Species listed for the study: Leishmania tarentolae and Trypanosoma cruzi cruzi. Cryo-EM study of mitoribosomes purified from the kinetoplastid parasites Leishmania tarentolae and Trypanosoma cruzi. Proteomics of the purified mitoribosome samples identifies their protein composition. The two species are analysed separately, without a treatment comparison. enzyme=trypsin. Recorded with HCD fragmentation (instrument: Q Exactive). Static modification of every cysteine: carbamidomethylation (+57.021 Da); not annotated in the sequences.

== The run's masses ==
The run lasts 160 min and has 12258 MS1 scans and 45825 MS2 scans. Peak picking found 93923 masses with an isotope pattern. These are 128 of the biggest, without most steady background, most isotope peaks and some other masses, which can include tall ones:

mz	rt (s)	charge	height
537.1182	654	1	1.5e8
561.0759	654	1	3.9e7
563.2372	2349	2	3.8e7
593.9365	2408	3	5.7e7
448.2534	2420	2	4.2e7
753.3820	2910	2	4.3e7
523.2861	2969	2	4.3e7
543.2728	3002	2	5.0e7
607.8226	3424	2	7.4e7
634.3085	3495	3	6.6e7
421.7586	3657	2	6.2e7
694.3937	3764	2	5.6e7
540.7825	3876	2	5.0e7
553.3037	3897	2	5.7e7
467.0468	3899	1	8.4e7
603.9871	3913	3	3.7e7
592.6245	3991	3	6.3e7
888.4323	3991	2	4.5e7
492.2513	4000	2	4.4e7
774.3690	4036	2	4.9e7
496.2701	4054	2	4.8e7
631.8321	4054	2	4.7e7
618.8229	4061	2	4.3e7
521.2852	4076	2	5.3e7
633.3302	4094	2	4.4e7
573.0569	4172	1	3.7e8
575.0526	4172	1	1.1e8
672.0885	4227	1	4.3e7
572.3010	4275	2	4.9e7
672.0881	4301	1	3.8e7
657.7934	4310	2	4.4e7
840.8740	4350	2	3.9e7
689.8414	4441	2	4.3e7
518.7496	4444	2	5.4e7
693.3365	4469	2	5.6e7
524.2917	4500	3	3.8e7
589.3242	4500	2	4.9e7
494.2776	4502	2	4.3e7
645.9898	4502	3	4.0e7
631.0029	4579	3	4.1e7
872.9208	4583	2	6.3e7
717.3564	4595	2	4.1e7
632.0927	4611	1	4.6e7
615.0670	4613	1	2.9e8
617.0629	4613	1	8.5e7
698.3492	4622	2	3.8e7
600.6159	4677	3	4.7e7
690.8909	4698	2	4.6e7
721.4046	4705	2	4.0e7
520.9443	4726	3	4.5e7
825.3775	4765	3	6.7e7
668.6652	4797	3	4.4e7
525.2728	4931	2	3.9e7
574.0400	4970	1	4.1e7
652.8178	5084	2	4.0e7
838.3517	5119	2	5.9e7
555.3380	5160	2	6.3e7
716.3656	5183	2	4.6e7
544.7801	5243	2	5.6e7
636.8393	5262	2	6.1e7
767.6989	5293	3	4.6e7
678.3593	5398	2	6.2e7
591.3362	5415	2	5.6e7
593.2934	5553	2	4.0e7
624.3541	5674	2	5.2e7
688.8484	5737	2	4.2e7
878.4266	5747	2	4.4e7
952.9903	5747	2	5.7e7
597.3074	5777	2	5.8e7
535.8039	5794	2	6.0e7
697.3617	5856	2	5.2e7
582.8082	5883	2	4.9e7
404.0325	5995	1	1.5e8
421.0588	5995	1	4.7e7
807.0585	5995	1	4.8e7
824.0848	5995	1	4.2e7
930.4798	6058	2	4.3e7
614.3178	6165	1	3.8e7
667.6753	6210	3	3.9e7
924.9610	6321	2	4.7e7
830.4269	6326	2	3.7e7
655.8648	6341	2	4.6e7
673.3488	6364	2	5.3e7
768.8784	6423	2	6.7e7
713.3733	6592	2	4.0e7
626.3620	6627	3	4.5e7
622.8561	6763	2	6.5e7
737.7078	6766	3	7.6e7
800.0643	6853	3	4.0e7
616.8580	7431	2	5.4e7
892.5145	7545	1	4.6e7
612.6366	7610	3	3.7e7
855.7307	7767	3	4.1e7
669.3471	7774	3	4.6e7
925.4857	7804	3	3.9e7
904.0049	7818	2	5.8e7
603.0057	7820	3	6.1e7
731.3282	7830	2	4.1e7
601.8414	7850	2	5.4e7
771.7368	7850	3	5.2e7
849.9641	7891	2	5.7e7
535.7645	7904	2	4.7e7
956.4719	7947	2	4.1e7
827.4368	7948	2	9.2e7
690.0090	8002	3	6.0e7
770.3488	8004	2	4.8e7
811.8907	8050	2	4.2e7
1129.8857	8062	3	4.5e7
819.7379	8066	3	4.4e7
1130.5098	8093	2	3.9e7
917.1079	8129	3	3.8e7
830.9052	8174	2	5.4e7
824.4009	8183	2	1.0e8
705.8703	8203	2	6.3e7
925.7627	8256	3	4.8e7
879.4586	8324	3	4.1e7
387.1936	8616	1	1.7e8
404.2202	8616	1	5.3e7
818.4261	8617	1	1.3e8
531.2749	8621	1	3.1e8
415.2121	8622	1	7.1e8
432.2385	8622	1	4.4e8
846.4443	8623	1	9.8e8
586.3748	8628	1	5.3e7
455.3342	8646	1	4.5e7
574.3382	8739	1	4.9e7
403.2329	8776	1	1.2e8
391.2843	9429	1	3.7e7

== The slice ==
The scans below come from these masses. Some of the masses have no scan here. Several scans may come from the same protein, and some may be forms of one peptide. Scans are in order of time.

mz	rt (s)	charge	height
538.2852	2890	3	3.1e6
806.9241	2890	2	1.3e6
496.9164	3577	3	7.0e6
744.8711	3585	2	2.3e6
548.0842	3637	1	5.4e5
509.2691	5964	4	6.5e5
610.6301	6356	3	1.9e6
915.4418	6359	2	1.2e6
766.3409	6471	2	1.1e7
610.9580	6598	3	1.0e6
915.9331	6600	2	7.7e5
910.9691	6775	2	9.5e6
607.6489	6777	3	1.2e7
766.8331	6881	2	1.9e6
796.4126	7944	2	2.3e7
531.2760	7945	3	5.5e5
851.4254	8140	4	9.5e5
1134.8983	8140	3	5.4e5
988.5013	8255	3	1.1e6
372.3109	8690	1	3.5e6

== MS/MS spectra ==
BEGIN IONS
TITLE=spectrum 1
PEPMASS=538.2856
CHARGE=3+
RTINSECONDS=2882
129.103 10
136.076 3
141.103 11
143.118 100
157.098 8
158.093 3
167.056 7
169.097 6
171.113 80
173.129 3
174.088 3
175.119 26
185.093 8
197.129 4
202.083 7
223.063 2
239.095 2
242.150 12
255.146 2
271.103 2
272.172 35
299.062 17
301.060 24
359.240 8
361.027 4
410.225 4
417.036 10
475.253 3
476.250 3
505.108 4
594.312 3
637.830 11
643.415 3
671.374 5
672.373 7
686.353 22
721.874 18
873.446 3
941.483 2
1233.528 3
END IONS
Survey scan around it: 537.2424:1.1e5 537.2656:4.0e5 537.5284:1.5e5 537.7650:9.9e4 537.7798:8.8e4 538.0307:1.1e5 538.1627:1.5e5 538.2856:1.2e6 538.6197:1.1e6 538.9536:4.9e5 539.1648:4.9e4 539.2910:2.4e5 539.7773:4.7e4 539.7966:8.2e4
Candidate peptides: {"AVAPSTQEARNEAIR": "90%"}
Labelled peaks: {"y1": 175.119, "y3": 359.240, "y10++": 594.312, "y11++": 637.830, "y12++": 686.353, "y13++": 721.874, "b2": 171.113, "b3": 242.150, "y1-NH3": 158.093, "y8-NH3": 941.483, "a2": 143.118, "int AP-CO": 141.103, "int PS-CO": 157.098, "int AP": 169.097, "int PS": 185.093}

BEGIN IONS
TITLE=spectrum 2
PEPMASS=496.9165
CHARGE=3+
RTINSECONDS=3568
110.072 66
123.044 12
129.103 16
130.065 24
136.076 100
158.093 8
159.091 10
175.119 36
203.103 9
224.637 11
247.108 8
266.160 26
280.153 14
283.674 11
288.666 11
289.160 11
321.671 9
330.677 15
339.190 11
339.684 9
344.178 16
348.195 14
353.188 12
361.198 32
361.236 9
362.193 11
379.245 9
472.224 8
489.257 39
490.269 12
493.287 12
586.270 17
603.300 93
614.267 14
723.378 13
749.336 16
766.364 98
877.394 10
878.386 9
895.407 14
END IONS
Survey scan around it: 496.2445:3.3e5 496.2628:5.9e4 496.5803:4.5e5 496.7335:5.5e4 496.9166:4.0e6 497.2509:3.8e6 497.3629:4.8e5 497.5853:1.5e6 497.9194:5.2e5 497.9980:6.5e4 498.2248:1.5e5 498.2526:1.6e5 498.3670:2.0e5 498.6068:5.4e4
Candidate peptides: {"HKLNTEYNQWR": "99%"}
Labelled peaks: {"y1": 175.119, "y2": 361.198, "y3": 489.257, "y4": 603.300, "y5": 766.364, "y6": 895.407, "b2": 266.160, "b3": 379.245, "b4": 493.287, "b6": 723.378, "b6++": 362.193, "y1-NH3": 158.093, "y4-NH3": 586.270, "y5-NH3": 749.336, "y6-H2O": 877.394, "y6-NH3": 878.386, "b3-H2O": 361.236, "b5-H2O++": 288.666, "b5-NH3++": 289.160, "b6-H2O++": 353.188, "immonium H": 110.072, "immonium Y": 136.076, "immonium W": 159.091}

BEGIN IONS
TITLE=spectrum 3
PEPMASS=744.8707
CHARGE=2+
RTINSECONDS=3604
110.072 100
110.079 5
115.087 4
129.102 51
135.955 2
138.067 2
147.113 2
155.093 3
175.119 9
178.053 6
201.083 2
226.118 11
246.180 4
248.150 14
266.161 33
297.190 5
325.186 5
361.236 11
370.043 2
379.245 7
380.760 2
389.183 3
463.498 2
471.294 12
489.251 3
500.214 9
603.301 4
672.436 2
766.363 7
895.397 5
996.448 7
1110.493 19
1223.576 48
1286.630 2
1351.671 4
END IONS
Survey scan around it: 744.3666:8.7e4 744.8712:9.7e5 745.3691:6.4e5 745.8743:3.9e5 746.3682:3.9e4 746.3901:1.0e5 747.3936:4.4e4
Same neutral mass as scan 2, in a different charge state. Recurring here: that scan's b2, b3, y1, y3, y4, y5 and y6.
Candidate peptides: {"HKLNTEYNQWR": "99%"}
Labelled peaks: {"y1": 175.119, "y3": 489.251, "y4": 603.301, "y5": 766.363, "y6": 895.397, "y7": 996.448, "y8": 1110.493, "y9": 1223.576, "y10": 1351.671, "b2": 266.161, "b3": 379.245, "b2-H2O": 248.150, "b3-H2O": 361.236, "immonium H": 110.072}

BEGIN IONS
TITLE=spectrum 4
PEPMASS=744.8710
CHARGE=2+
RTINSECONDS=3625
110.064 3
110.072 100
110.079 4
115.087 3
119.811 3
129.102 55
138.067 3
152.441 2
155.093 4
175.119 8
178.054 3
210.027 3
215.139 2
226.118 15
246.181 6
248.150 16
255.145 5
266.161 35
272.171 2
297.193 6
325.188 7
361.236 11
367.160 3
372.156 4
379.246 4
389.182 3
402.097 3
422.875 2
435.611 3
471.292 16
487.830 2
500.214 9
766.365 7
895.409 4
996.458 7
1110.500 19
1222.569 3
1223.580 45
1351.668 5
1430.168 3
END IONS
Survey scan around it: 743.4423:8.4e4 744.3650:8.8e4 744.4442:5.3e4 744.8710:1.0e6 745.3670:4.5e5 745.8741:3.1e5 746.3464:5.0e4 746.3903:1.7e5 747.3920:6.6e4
The same neutral mass as scan 2, in a different charge state. The peaks in common include scan 2's b2, b3, y1, y5 and y6.
Candidate peptides: {"HKLNTEYNQWR": "99%"}
Labelled peaks: {"y1": 175.119, "y5": 766.365, "y6": 895.409, "y7": 996.458, "y8": 1110.500, "y9": 1223.580, "y10": 1351.668, "b2": 266.161, "b3": 379.246, "b2-H2O": 248.150, "b3-H2O": 361.236, "immonium H": 110.072}

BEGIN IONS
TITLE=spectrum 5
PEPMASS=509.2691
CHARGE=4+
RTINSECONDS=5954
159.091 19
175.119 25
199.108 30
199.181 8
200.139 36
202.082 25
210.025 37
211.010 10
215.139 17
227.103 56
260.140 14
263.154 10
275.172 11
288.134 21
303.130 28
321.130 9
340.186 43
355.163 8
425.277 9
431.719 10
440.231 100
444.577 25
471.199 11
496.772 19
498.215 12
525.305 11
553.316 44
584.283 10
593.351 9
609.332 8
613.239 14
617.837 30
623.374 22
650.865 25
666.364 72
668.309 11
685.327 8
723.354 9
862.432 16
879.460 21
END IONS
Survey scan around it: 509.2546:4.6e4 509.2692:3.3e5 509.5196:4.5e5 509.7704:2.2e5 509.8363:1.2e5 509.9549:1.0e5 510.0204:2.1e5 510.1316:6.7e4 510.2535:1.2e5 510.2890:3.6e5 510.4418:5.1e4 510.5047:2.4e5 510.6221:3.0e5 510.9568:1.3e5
Candidate peptides: {"SNTWLTPELIPQEHRGR": "99%"}
Labelled peaks: {"y1": 175.119, "y4": 525.305, "y4++": 263.154, "y7": 879.460, "y7++": 440.231, "y8++": 496.772, "y9++": 553.316, "y10++": 617.837, "y11++": 666.364, "y11+++": 444.577, "b2": 202.082, "b3": 303.130, "y7-NH3": 862.432, "y7-NH3++": 431.719, "b4-H2O": 471.199, "b5-H2O": 584.283, "b6-H2O": 685.327, "int TP": 199.108, "int LT": 215.139, "int PE": 227.103, "int TW-CO": 260.140, "int TW": 288.134, "int PEL": 340.186, "int PQE": 355.163, "immonium W": 159.091}

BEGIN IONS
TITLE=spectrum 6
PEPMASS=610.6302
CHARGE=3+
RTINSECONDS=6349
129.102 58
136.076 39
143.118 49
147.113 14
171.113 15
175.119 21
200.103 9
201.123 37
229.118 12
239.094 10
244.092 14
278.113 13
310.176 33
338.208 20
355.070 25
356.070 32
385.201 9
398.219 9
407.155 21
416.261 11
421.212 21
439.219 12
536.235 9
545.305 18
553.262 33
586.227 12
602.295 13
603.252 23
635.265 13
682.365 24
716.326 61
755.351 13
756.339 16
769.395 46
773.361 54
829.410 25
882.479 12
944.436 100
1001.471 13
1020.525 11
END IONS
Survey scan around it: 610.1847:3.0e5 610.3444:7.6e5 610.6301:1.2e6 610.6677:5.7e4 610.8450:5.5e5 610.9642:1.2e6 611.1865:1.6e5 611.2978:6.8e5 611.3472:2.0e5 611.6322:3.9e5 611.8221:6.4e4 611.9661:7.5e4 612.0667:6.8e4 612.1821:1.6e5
Candidate peptides: {"GLKGMDNGIDLYNEYK": "99%"}
Labelled peaks: {"y1": 147.113, "y2": 310.176, "y3": 439.219, "y4": 553.262, "y6": 829.410, "y7": 944.436, "b2": 171.113, "b6": 602.295, "b8": 773.361, "b10": 1001.471, "y1-H2O": 129.102, "y3-H2O": 421.212, "y4-NH3": 536.235, "b8-H2O": 755.351, "b8-NH3": 756.339, "a2": 143.118, "int ID-CO": 201.123, "int ID": 229.118, "int NE": 244.092, "int YN": 278.113, "int YNE": 407.155, "immonium Y": 136.076}

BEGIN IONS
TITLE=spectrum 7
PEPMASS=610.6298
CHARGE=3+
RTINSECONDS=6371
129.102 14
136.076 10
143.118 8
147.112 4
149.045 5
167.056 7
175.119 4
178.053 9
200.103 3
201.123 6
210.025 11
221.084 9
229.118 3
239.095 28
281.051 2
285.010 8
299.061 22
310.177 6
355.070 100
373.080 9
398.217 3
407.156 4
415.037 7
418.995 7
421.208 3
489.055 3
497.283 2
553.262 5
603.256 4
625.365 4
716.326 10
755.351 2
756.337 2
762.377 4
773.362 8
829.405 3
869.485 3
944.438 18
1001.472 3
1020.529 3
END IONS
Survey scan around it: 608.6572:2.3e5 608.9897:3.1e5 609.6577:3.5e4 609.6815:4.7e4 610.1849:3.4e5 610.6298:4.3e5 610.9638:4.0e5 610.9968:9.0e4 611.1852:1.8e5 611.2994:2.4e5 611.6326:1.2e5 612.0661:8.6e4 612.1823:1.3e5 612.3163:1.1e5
Same precursor as scan 6 and at about the same time. Recurring here: scan 6's b8, b10, y1, y2, y4, y6 and y7.
Candidate peptides: {"GLKGMDNGIDLYNEYK": "90%"}
Labelled peaks: {"y1": 147.112, "y2": 310.177, "y4": 553.262, "y6": 829.405, "y7": 944.438, "b8": 773.362, "b10": 1001.472, "y1-H2O": 129.102, "y3-H2O": 421.208, "b8-H2O": 755.351, "b8-NH3": 756.337, "a2": 143.118, "int YNE": 407.156, "immonium Y": 136.076}

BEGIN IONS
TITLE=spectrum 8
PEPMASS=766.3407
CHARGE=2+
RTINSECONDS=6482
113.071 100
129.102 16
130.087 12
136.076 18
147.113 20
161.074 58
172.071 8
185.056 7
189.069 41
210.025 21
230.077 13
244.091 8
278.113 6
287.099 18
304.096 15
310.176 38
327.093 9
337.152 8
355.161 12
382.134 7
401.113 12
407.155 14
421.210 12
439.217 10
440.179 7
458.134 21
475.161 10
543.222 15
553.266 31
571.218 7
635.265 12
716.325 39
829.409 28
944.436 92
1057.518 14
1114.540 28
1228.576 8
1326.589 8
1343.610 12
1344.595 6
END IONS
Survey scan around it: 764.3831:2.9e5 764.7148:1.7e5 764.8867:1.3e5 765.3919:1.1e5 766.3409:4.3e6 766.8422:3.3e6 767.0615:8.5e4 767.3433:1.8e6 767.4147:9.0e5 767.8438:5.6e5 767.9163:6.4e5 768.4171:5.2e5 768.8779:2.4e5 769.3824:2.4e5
Relative to scan 7, this peptide measures about 298.20 Da lighter. Recurring here: scan 7's y1, y2, y4, y6 and y7. Moved by the same mass: scan 7's b8 to 475.161 (b5 here).
Candidate peptides: {"GMDNGIDLYNEYK": "99%"}
Labelled peaks: {"y1": 147.113, "y2": 310.176, "y3": 439.217, "y4": 553.266, "y5": 716.325, "y6": 829.409, "y7": 944.436, "y8": 1057.518, "y9": 1114.540, "y10": 1228.576, "y11": 1343.610, "b2": 189.069, "b3": 304.096, "b5": 475.161, "y1-H2O": 129.102, "y1-NH3": 130.087, "y3-H2O": 421.210, "y11-NH3": 1326.589, "b4-NH3": 401.113, "b5-NH3": 458.134, "b6-NH3": 571.218, "a2": 161.074, "int NG": 172.071, "int DN": 230.077, "int NE": 244.091, "int YN": 278.113, "int DNG": 287.099, "int YNE": 407.155, "immonium Y": 136.076}

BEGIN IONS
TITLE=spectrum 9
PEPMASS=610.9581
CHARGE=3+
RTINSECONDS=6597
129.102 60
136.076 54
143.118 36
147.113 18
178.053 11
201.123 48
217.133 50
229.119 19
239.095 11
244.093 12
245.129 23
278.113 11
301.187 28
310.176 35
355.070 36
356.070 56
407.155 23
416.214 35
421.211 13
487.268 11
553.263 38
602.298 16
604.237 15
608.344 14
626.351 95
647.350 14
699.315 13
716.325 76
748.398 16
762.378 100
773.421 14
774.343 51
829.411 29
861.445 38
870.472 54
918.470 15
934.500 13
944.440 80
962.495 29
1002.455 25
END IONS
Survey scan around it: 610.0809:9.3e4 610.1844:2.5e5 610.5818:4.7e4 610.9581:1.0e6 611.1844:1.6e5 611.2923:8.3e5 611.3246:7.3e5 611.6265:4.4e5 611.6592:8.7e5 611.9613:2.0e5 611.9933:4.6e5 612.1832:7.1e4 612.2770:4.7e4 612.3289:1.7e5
Relative to scan 6, the neutral mass is about 0.98 Da heavier. Shared peaks include that scan's b6, y1, y2, y4, y6 and y7. Shifted by that mass: scan 6's b8 to 774.343, b10 to 1002.455.
Candidate peptides: {"GLKGMDN[Deamidated]GIDLYNEYK": "95%"}
Labelled peaks: {"y1": 147.113, "y2": 310.176, "y4": 553.263, "y5": 716.325, "y6": 829.411, "y7": 944.440, "b5": 487.268, "b6": 602.298, "b8": 774.343, "b10": 1002.455, "y1-H2O": 129.102, "y3-H2O": 421.211, "b7-H2O": 699.315, "a2": 143.118, "int YNE": 407.155, "immonium Y": 136.076}

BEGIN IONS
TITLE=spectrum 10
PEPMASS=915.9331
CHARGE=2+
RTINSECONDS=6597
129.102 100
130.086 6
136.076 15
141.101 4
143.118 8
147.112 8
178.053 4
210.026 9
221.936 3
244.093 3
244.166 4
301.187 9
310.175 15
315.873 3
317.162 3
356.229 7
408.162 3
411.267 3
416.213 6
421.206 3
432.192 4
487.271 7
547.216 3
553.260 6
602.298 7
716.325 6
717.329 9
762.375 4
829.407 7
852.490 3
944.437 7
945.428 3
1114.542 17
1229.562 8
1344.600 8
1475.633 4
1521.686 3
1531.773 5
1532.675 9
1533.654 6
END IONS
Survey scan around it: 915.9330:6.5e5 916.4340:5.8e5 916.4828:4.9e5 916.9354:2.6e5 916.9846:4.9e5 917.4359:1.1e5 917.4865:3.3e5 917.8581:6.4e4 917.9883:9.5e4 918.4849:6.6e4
Same neutral mass as scan 9, at another charge and at about the same time. Shared peaks include scan 9's b5, b6, y1, y2, y4, y5, y6 and y7.
Candidate peptides: {"GLKGMDN[Deamidated]GIDLYNEYK": "99%"}
Labelled peaks: {"y1": 147.112, "y2": 310.175, "y4": 553.260, "y5": 716.325, "y6": 829.407, "y7": 944.437, "y9": 1114.542, "y10": 1229.562, "y11": 1344.600, "y12": 1475.633, "y13": 1532.675, "b4": 356.229, "b5": 487.271, "b6": 602.298, "b7": 717.329, "b14": 1521.686, "y1-H2O": 129.102, "y1-NH3": 130.086, "y3-H2O": 421.206, "a2": 143.118, "int NE": 244.093, "int KGM": 317.162, "int KGMD": 432.192, "immonium Y": 136.076}

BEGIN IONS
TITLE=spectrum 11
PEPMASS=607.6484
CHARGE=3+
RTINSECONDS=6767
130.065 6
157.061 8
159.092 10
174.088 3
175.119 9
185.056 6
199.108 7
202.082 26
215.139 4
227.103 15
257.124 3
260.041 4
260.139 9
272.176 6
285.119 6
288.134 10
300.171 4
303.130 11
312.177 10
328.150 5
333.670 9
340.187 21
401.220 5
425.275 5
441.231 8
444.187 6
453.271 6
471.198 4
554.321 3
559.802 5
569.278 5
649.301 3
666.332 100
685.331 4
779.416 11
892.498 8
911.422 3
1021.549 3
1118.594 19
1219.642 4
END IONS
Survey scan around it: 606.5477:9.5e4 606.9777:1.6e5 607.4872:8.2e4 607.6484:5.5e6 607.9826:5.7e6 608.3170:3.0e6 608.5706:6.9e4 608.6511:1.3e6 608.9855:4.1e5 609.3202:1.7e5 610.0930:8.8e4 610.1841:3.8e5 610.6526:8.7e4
Relative to scan 5, the neutral mass is about 213.12 Da lighter. Shared peaks include that scan's b2, b3 and y1. Shifted by that mass, divided by the ion's charge: that scan's y4 to 312.177 (y2 here), y7 to 666.332 (y5 here), y7++ to 333.670 (y5++ here), y11++ to 559.802 (y9++ here).
Candidate peptides: {"SNTWLTPELIPQEHR": "99%"}
Labelled peaks: {"y1": 175.119, "y2": 312.177, "y4": 569.278, "y5": 666.332, "y5++": 333.670, "y6": 779.416, "y7": 892.498, "y8": 1021.549, "y9": 1118.594, "y9++": 559.802, "y10": 1219.642, "b2": 202.082, "b3": 303.130, "y5-NH3": 649.301, "b2-NH3": 185.056, "b3-H2O": 285.119, "b4-H2O": 471.198, "b6-H2O": 685.331, "b8-H2O": 911.422, "a2": 174.088, "int TP": 199.108, "int LT": 215.139, "int PE": 227.103, "int TW-CO": 260.139, "int WL-CO": 272.176, "int TW": 288.134, "int WL": 300.171, "int TPE": 328.150, "int PEL": 340.187, "int TWL": 401.220, "int LTPE": 441.231, "int PELI": 453.271, "immonium W": 159.092}

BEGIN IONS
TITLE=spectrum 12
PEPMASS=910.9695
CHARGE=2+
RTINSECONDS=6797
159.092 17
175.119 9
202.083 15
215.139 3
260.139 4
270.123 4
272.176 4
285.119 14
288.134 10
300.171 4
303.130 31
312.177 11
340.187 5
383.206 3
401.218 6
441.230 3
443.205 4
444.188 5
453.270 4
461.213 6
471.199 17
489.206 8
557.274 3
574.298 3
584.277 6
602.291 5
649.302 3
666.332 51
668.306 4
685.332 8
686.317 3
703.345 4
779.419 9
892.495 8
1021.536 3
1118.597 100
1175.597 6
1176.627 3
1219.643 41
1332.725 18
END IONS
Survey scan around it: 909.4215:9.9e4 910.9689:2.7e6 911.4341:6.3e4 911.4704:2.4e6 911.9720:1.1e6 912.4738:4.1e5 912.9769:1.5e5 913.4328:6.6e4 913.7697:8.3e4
Same neutral mass as scan 11, at another charge. The peaks in common include that scan's y1, y2, y5, y6, y7, y8, y9 and y10.
Candidate peptides: {"SNTWLTPELIPQEHR": "99%"}
Labelled peaks: {"y1": 175.119, "y2": 312.177, "y5": 666.332, "y6": 779.419, "y7": 892.495, "y8": 1021.536, "y9": 1118.597, "y10": 1219.643, "y11": 1332.725, "b2": 202.083, "b3": 303.130, "b4": 489.206, "b5": 602.291, "b6": 703.345, "y5-NH3": 649.302, "b3-H2O": 285.119, "b4-H2O": 471.199, "b5-H2O": 584.277, "b6-H2O": 685.332, "b6-NH3": 686.317, "a4": 461.213, "a5": 574.298, "int LT": 215.139, "int TW-CO": 260.139, "int TW-H2O": 270.123, "int WL-CO": 272.176, "int TW": 288.134, "int WL": 300.171, "int PEL": 340.187, "int TWL-H2O": 383.206, "int TWL": 401.218, "int PELI": 453.270, "immonium W": 159.092}

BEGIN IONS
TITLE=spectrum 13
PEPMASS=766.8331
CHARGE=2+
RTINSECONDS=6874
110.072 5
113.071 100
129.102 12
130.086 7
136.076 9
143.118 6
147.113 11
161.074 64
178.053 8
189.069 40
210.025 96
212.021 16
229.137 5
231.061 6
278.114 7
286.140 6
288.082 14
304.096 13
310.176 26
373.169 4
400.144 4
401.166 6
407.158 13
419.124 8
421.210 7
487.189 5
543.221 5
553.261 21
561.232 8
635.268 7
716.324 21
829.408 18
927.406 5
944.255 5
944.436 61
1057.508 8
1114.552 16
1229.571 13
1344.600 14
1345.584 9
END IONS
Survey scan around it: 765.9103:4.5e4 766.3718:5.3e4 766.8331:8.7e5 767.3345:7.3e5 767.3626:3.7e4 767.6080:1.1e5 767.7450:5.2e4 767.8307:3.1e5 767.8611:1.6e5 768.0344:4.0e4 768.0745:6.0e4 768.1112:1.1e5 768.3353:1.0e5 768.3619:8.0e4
Compared with scan 8, the neutral mass is about 0.98 Da heavier. Recurring here: scan 8's b2, b3, y1, y2, y4, y5, y6 and y7. Moved by the same mass: scan 8's y10 to 1229.571, y11 to 1344.600.
Candidate peptides: {"GMDN[Deamidated]GIDLYNEYK": "99%"}
Labelled peaks: {"y1": 147.113, "y2": 310.176, "y4": 553.261, "y5": 716.324, "y6": 829.408, "y7": 944.436, "y10": 1229.571, "y11": 1344.600, "b2": 189.069, "b3": 304.096, "b4": 419.124, "y1-H2O": 129.102, "y1-NH3": 130.086, "y3-H2O": 421.210, "y7-NH3": 927.406, "a2": 161.074, "int DN[Deamidated]": 231.061, "int YN": 278.114, "int N[Deamidated]GI": 286.140, "int DN[Deamidated]G": 288.082, "int DN[Deamidated]GI": 401.166, "int YNE": 407.158, "immonium Y": 136.076}

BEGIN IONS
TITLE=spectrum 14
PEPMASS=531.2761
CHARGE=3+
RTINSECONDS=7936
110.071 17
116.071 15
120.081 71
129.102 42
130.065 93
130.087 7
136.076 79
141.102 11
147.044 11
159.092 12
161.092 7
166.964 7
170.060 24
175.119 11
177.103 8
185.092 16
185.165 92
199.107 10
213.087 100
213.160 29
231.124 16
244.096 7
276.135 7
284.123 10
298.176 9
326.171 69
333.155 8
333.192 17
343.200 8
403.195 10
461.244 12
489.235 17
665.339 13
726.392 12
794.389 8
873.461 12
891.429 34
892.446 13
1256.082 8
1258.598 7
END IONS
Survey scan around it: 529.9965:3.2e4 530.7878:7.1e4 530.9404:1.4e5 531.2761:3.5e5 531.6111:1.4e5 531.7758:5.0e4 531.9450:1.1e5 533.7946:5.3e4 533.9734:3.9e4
Candidate peptides: {"IVPDLYPEGFQWK": "99%"}
Labelled peaks: {"y2": 333.192, "y3": 461.244, "y5": 665.339, "y6": 794.389, "y7": 891.429, "b2": 213.160, "y1-H2O": 129.102, "y1-NH3": 130.087, "a2": 185.165, "int PEG": 284.123, "int PDL": 326.171, "int GFQ": 333.155, "int PDLY": 489.235, "immonium F": 120.081, "immonium Y": 136.076, "immonium W": 159.092}

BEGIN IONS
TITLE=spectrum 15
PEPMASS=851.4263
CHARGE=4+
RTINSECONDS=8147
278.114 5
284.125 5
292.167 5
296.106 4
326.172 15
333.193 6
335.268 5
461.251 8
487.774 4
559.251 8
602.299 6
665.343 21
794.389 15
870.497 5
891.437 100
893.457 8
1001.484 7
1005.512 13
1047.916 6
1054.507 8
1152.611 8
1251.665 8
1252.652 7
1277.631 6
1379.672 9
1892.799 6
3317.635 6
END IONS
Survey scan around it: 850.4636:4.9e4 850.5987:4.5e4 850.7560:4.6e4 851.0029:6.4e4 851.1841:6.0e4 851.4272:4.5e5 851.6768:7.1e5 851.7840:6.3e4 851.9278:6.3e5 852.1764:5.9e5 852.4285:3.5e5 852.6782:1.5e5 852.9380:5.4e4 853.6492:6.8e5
Relative to scan 14, the neutral mass is about 1810.87 Da heavier. Shared peaks include scan 14's y2, y3, y5, y6 and y7.
Candidate peptides: {"GLKGMDNGIDLYNEYKIVPDLYPEGFQWK": "90%"}
Labelled peaks: {"y2": 333.193, "y3": 461.251, "y5": 665.343, "y6": 794.389, "y7": 891.437, "y8": 1054.507, "y11": 1379.672, "b6": 602.299, "b10": 1001.484, "b12": 1277.631, "int YN": 278.114, "int PEG": 284.125, "int YK": 292.167, "int PDL": 326.172, "int PEGFQ": 559.251}

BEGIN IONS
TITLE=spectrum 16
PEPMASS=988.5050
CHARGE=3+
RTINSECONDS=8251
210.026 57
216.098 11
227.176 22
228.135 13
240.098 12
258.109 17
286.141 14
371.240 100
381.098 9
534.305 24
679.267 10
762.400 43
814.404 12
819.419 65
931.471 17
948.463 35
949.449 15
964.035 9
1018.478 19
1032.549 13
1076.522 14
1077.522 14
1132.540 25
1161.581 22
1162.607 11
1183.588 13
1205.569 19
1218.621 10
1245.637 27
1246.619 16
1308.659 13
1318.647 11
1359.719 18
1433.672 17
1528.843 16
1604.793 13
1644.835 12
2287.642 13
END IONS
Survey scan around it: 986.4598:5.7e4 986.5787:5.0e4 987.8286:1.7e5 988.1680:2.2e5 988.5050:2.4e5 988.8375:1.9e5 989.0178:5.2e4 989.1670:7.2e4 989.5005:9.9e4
Candidate peptides: {"NEAIREAFSNIIAVDLEQEGPMYPVR with an M+2 precursor": "99%"}
Labelled peaks: {"y3": 371.240, "y4": 534.305, "y6": 762.400, "y7": 819.419, "y8": 948.463, "y9": 1076.522, "y10": 1205.569, "y11": 1318.647, "y12": 1433.672, "y24++": 1359.719, "b8": 931.471, "b10": 1132.540, "b11": 1245.637, "a2": 216.098, "int II": 227.176, "int NI": 228.135, "int EQ-H2O": 240.098, "int EQ": 258.109, "int AVD": 286.141, "y9 isotope": 1077.522}

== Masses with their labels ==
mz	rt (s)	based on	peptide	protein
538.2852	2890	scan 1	AVAPSTQEARNEAIR	Uncharacterized protein (A0A640KW77)
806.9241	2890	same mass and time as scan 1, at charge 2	AVAPSTQEARNEAIR	Uncharacterized protein (A0A640KW77)
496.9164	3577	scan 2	HKLNTEYNQWR	Uncharacterized protein (A0A640KW77)
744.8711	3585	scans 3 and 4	HKLNTEYNQWR	Uncharacterized protein (A0A640KW77)
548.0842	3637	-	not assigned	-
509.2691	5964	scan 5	SNTWLTPELIPQEHRGR	Uncharacterized protein (A0A640KW77)
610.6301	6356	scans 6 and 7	GLKGMDNGIDLYNEYK	Uncharacterized protein (A0A640KW77)
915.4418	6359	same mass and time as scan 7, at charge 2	GLKGMDNGIDLYNEYK	Uncharacterized protein (A0A640KW77)
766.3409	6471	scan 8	GMDNGIDLYNEYK	Uncharacterized protein (A0A640KW77)
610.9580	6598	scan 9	GLKGMDN[Deamidated]GIDLYNEYK	Uncharacterized protein (A0A640KW77)
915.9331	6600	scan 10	GLKGMDN[Deamidated]GIDLYNEYK	Uncharacterized protein (A0A640KW77)
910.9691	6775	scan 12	SNTWLTPELIPQEHR	Uncharacterized protein (A0A640KW77)
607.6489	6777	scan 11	SNTWLTPELIPQEHR	Uncharacterized protein (A0A640KW77)
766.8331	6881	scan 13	GMDN[Deamidated]GIDLYNEYK	Uncharacterized protein (A0A640KW77)
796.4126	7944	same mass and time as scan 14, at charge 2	IVPDLYPEGFQWK	Uncharacterized protein (A0A640KW77)
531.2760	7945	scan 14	IVPDLYPEGFQWK	Uncharacterized protein (A0A640KW77)
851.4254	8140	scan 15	GLKGMDNGIDLYNEYKIVPDLYPEGFQWK	Uncharacterized protein (A0A640KW77)
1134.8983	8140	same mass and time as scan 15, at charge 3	GLKGMDNGIDLYNEYKIVPDLYPEGFQWK	Uncharacterized protein (A0A640KW77)
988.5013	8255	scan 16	NEAIREAFSNIIAVDLEQEGPMYPVR with an M+2 precursor	Uncharacterized protein (A0A640KW77)
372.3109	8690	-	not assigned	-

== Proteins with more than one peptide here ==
- Scans 1, 2, 3, 4, 5, 6, 7, 8, 9, 10, 11, 12, 13, 14, 15 and 16: 9 peptides of Uncharacterized protein (LtaPh_3618400, A0A640KW77). These scans cover residues 79-135 and 181-216 of its 431 residues.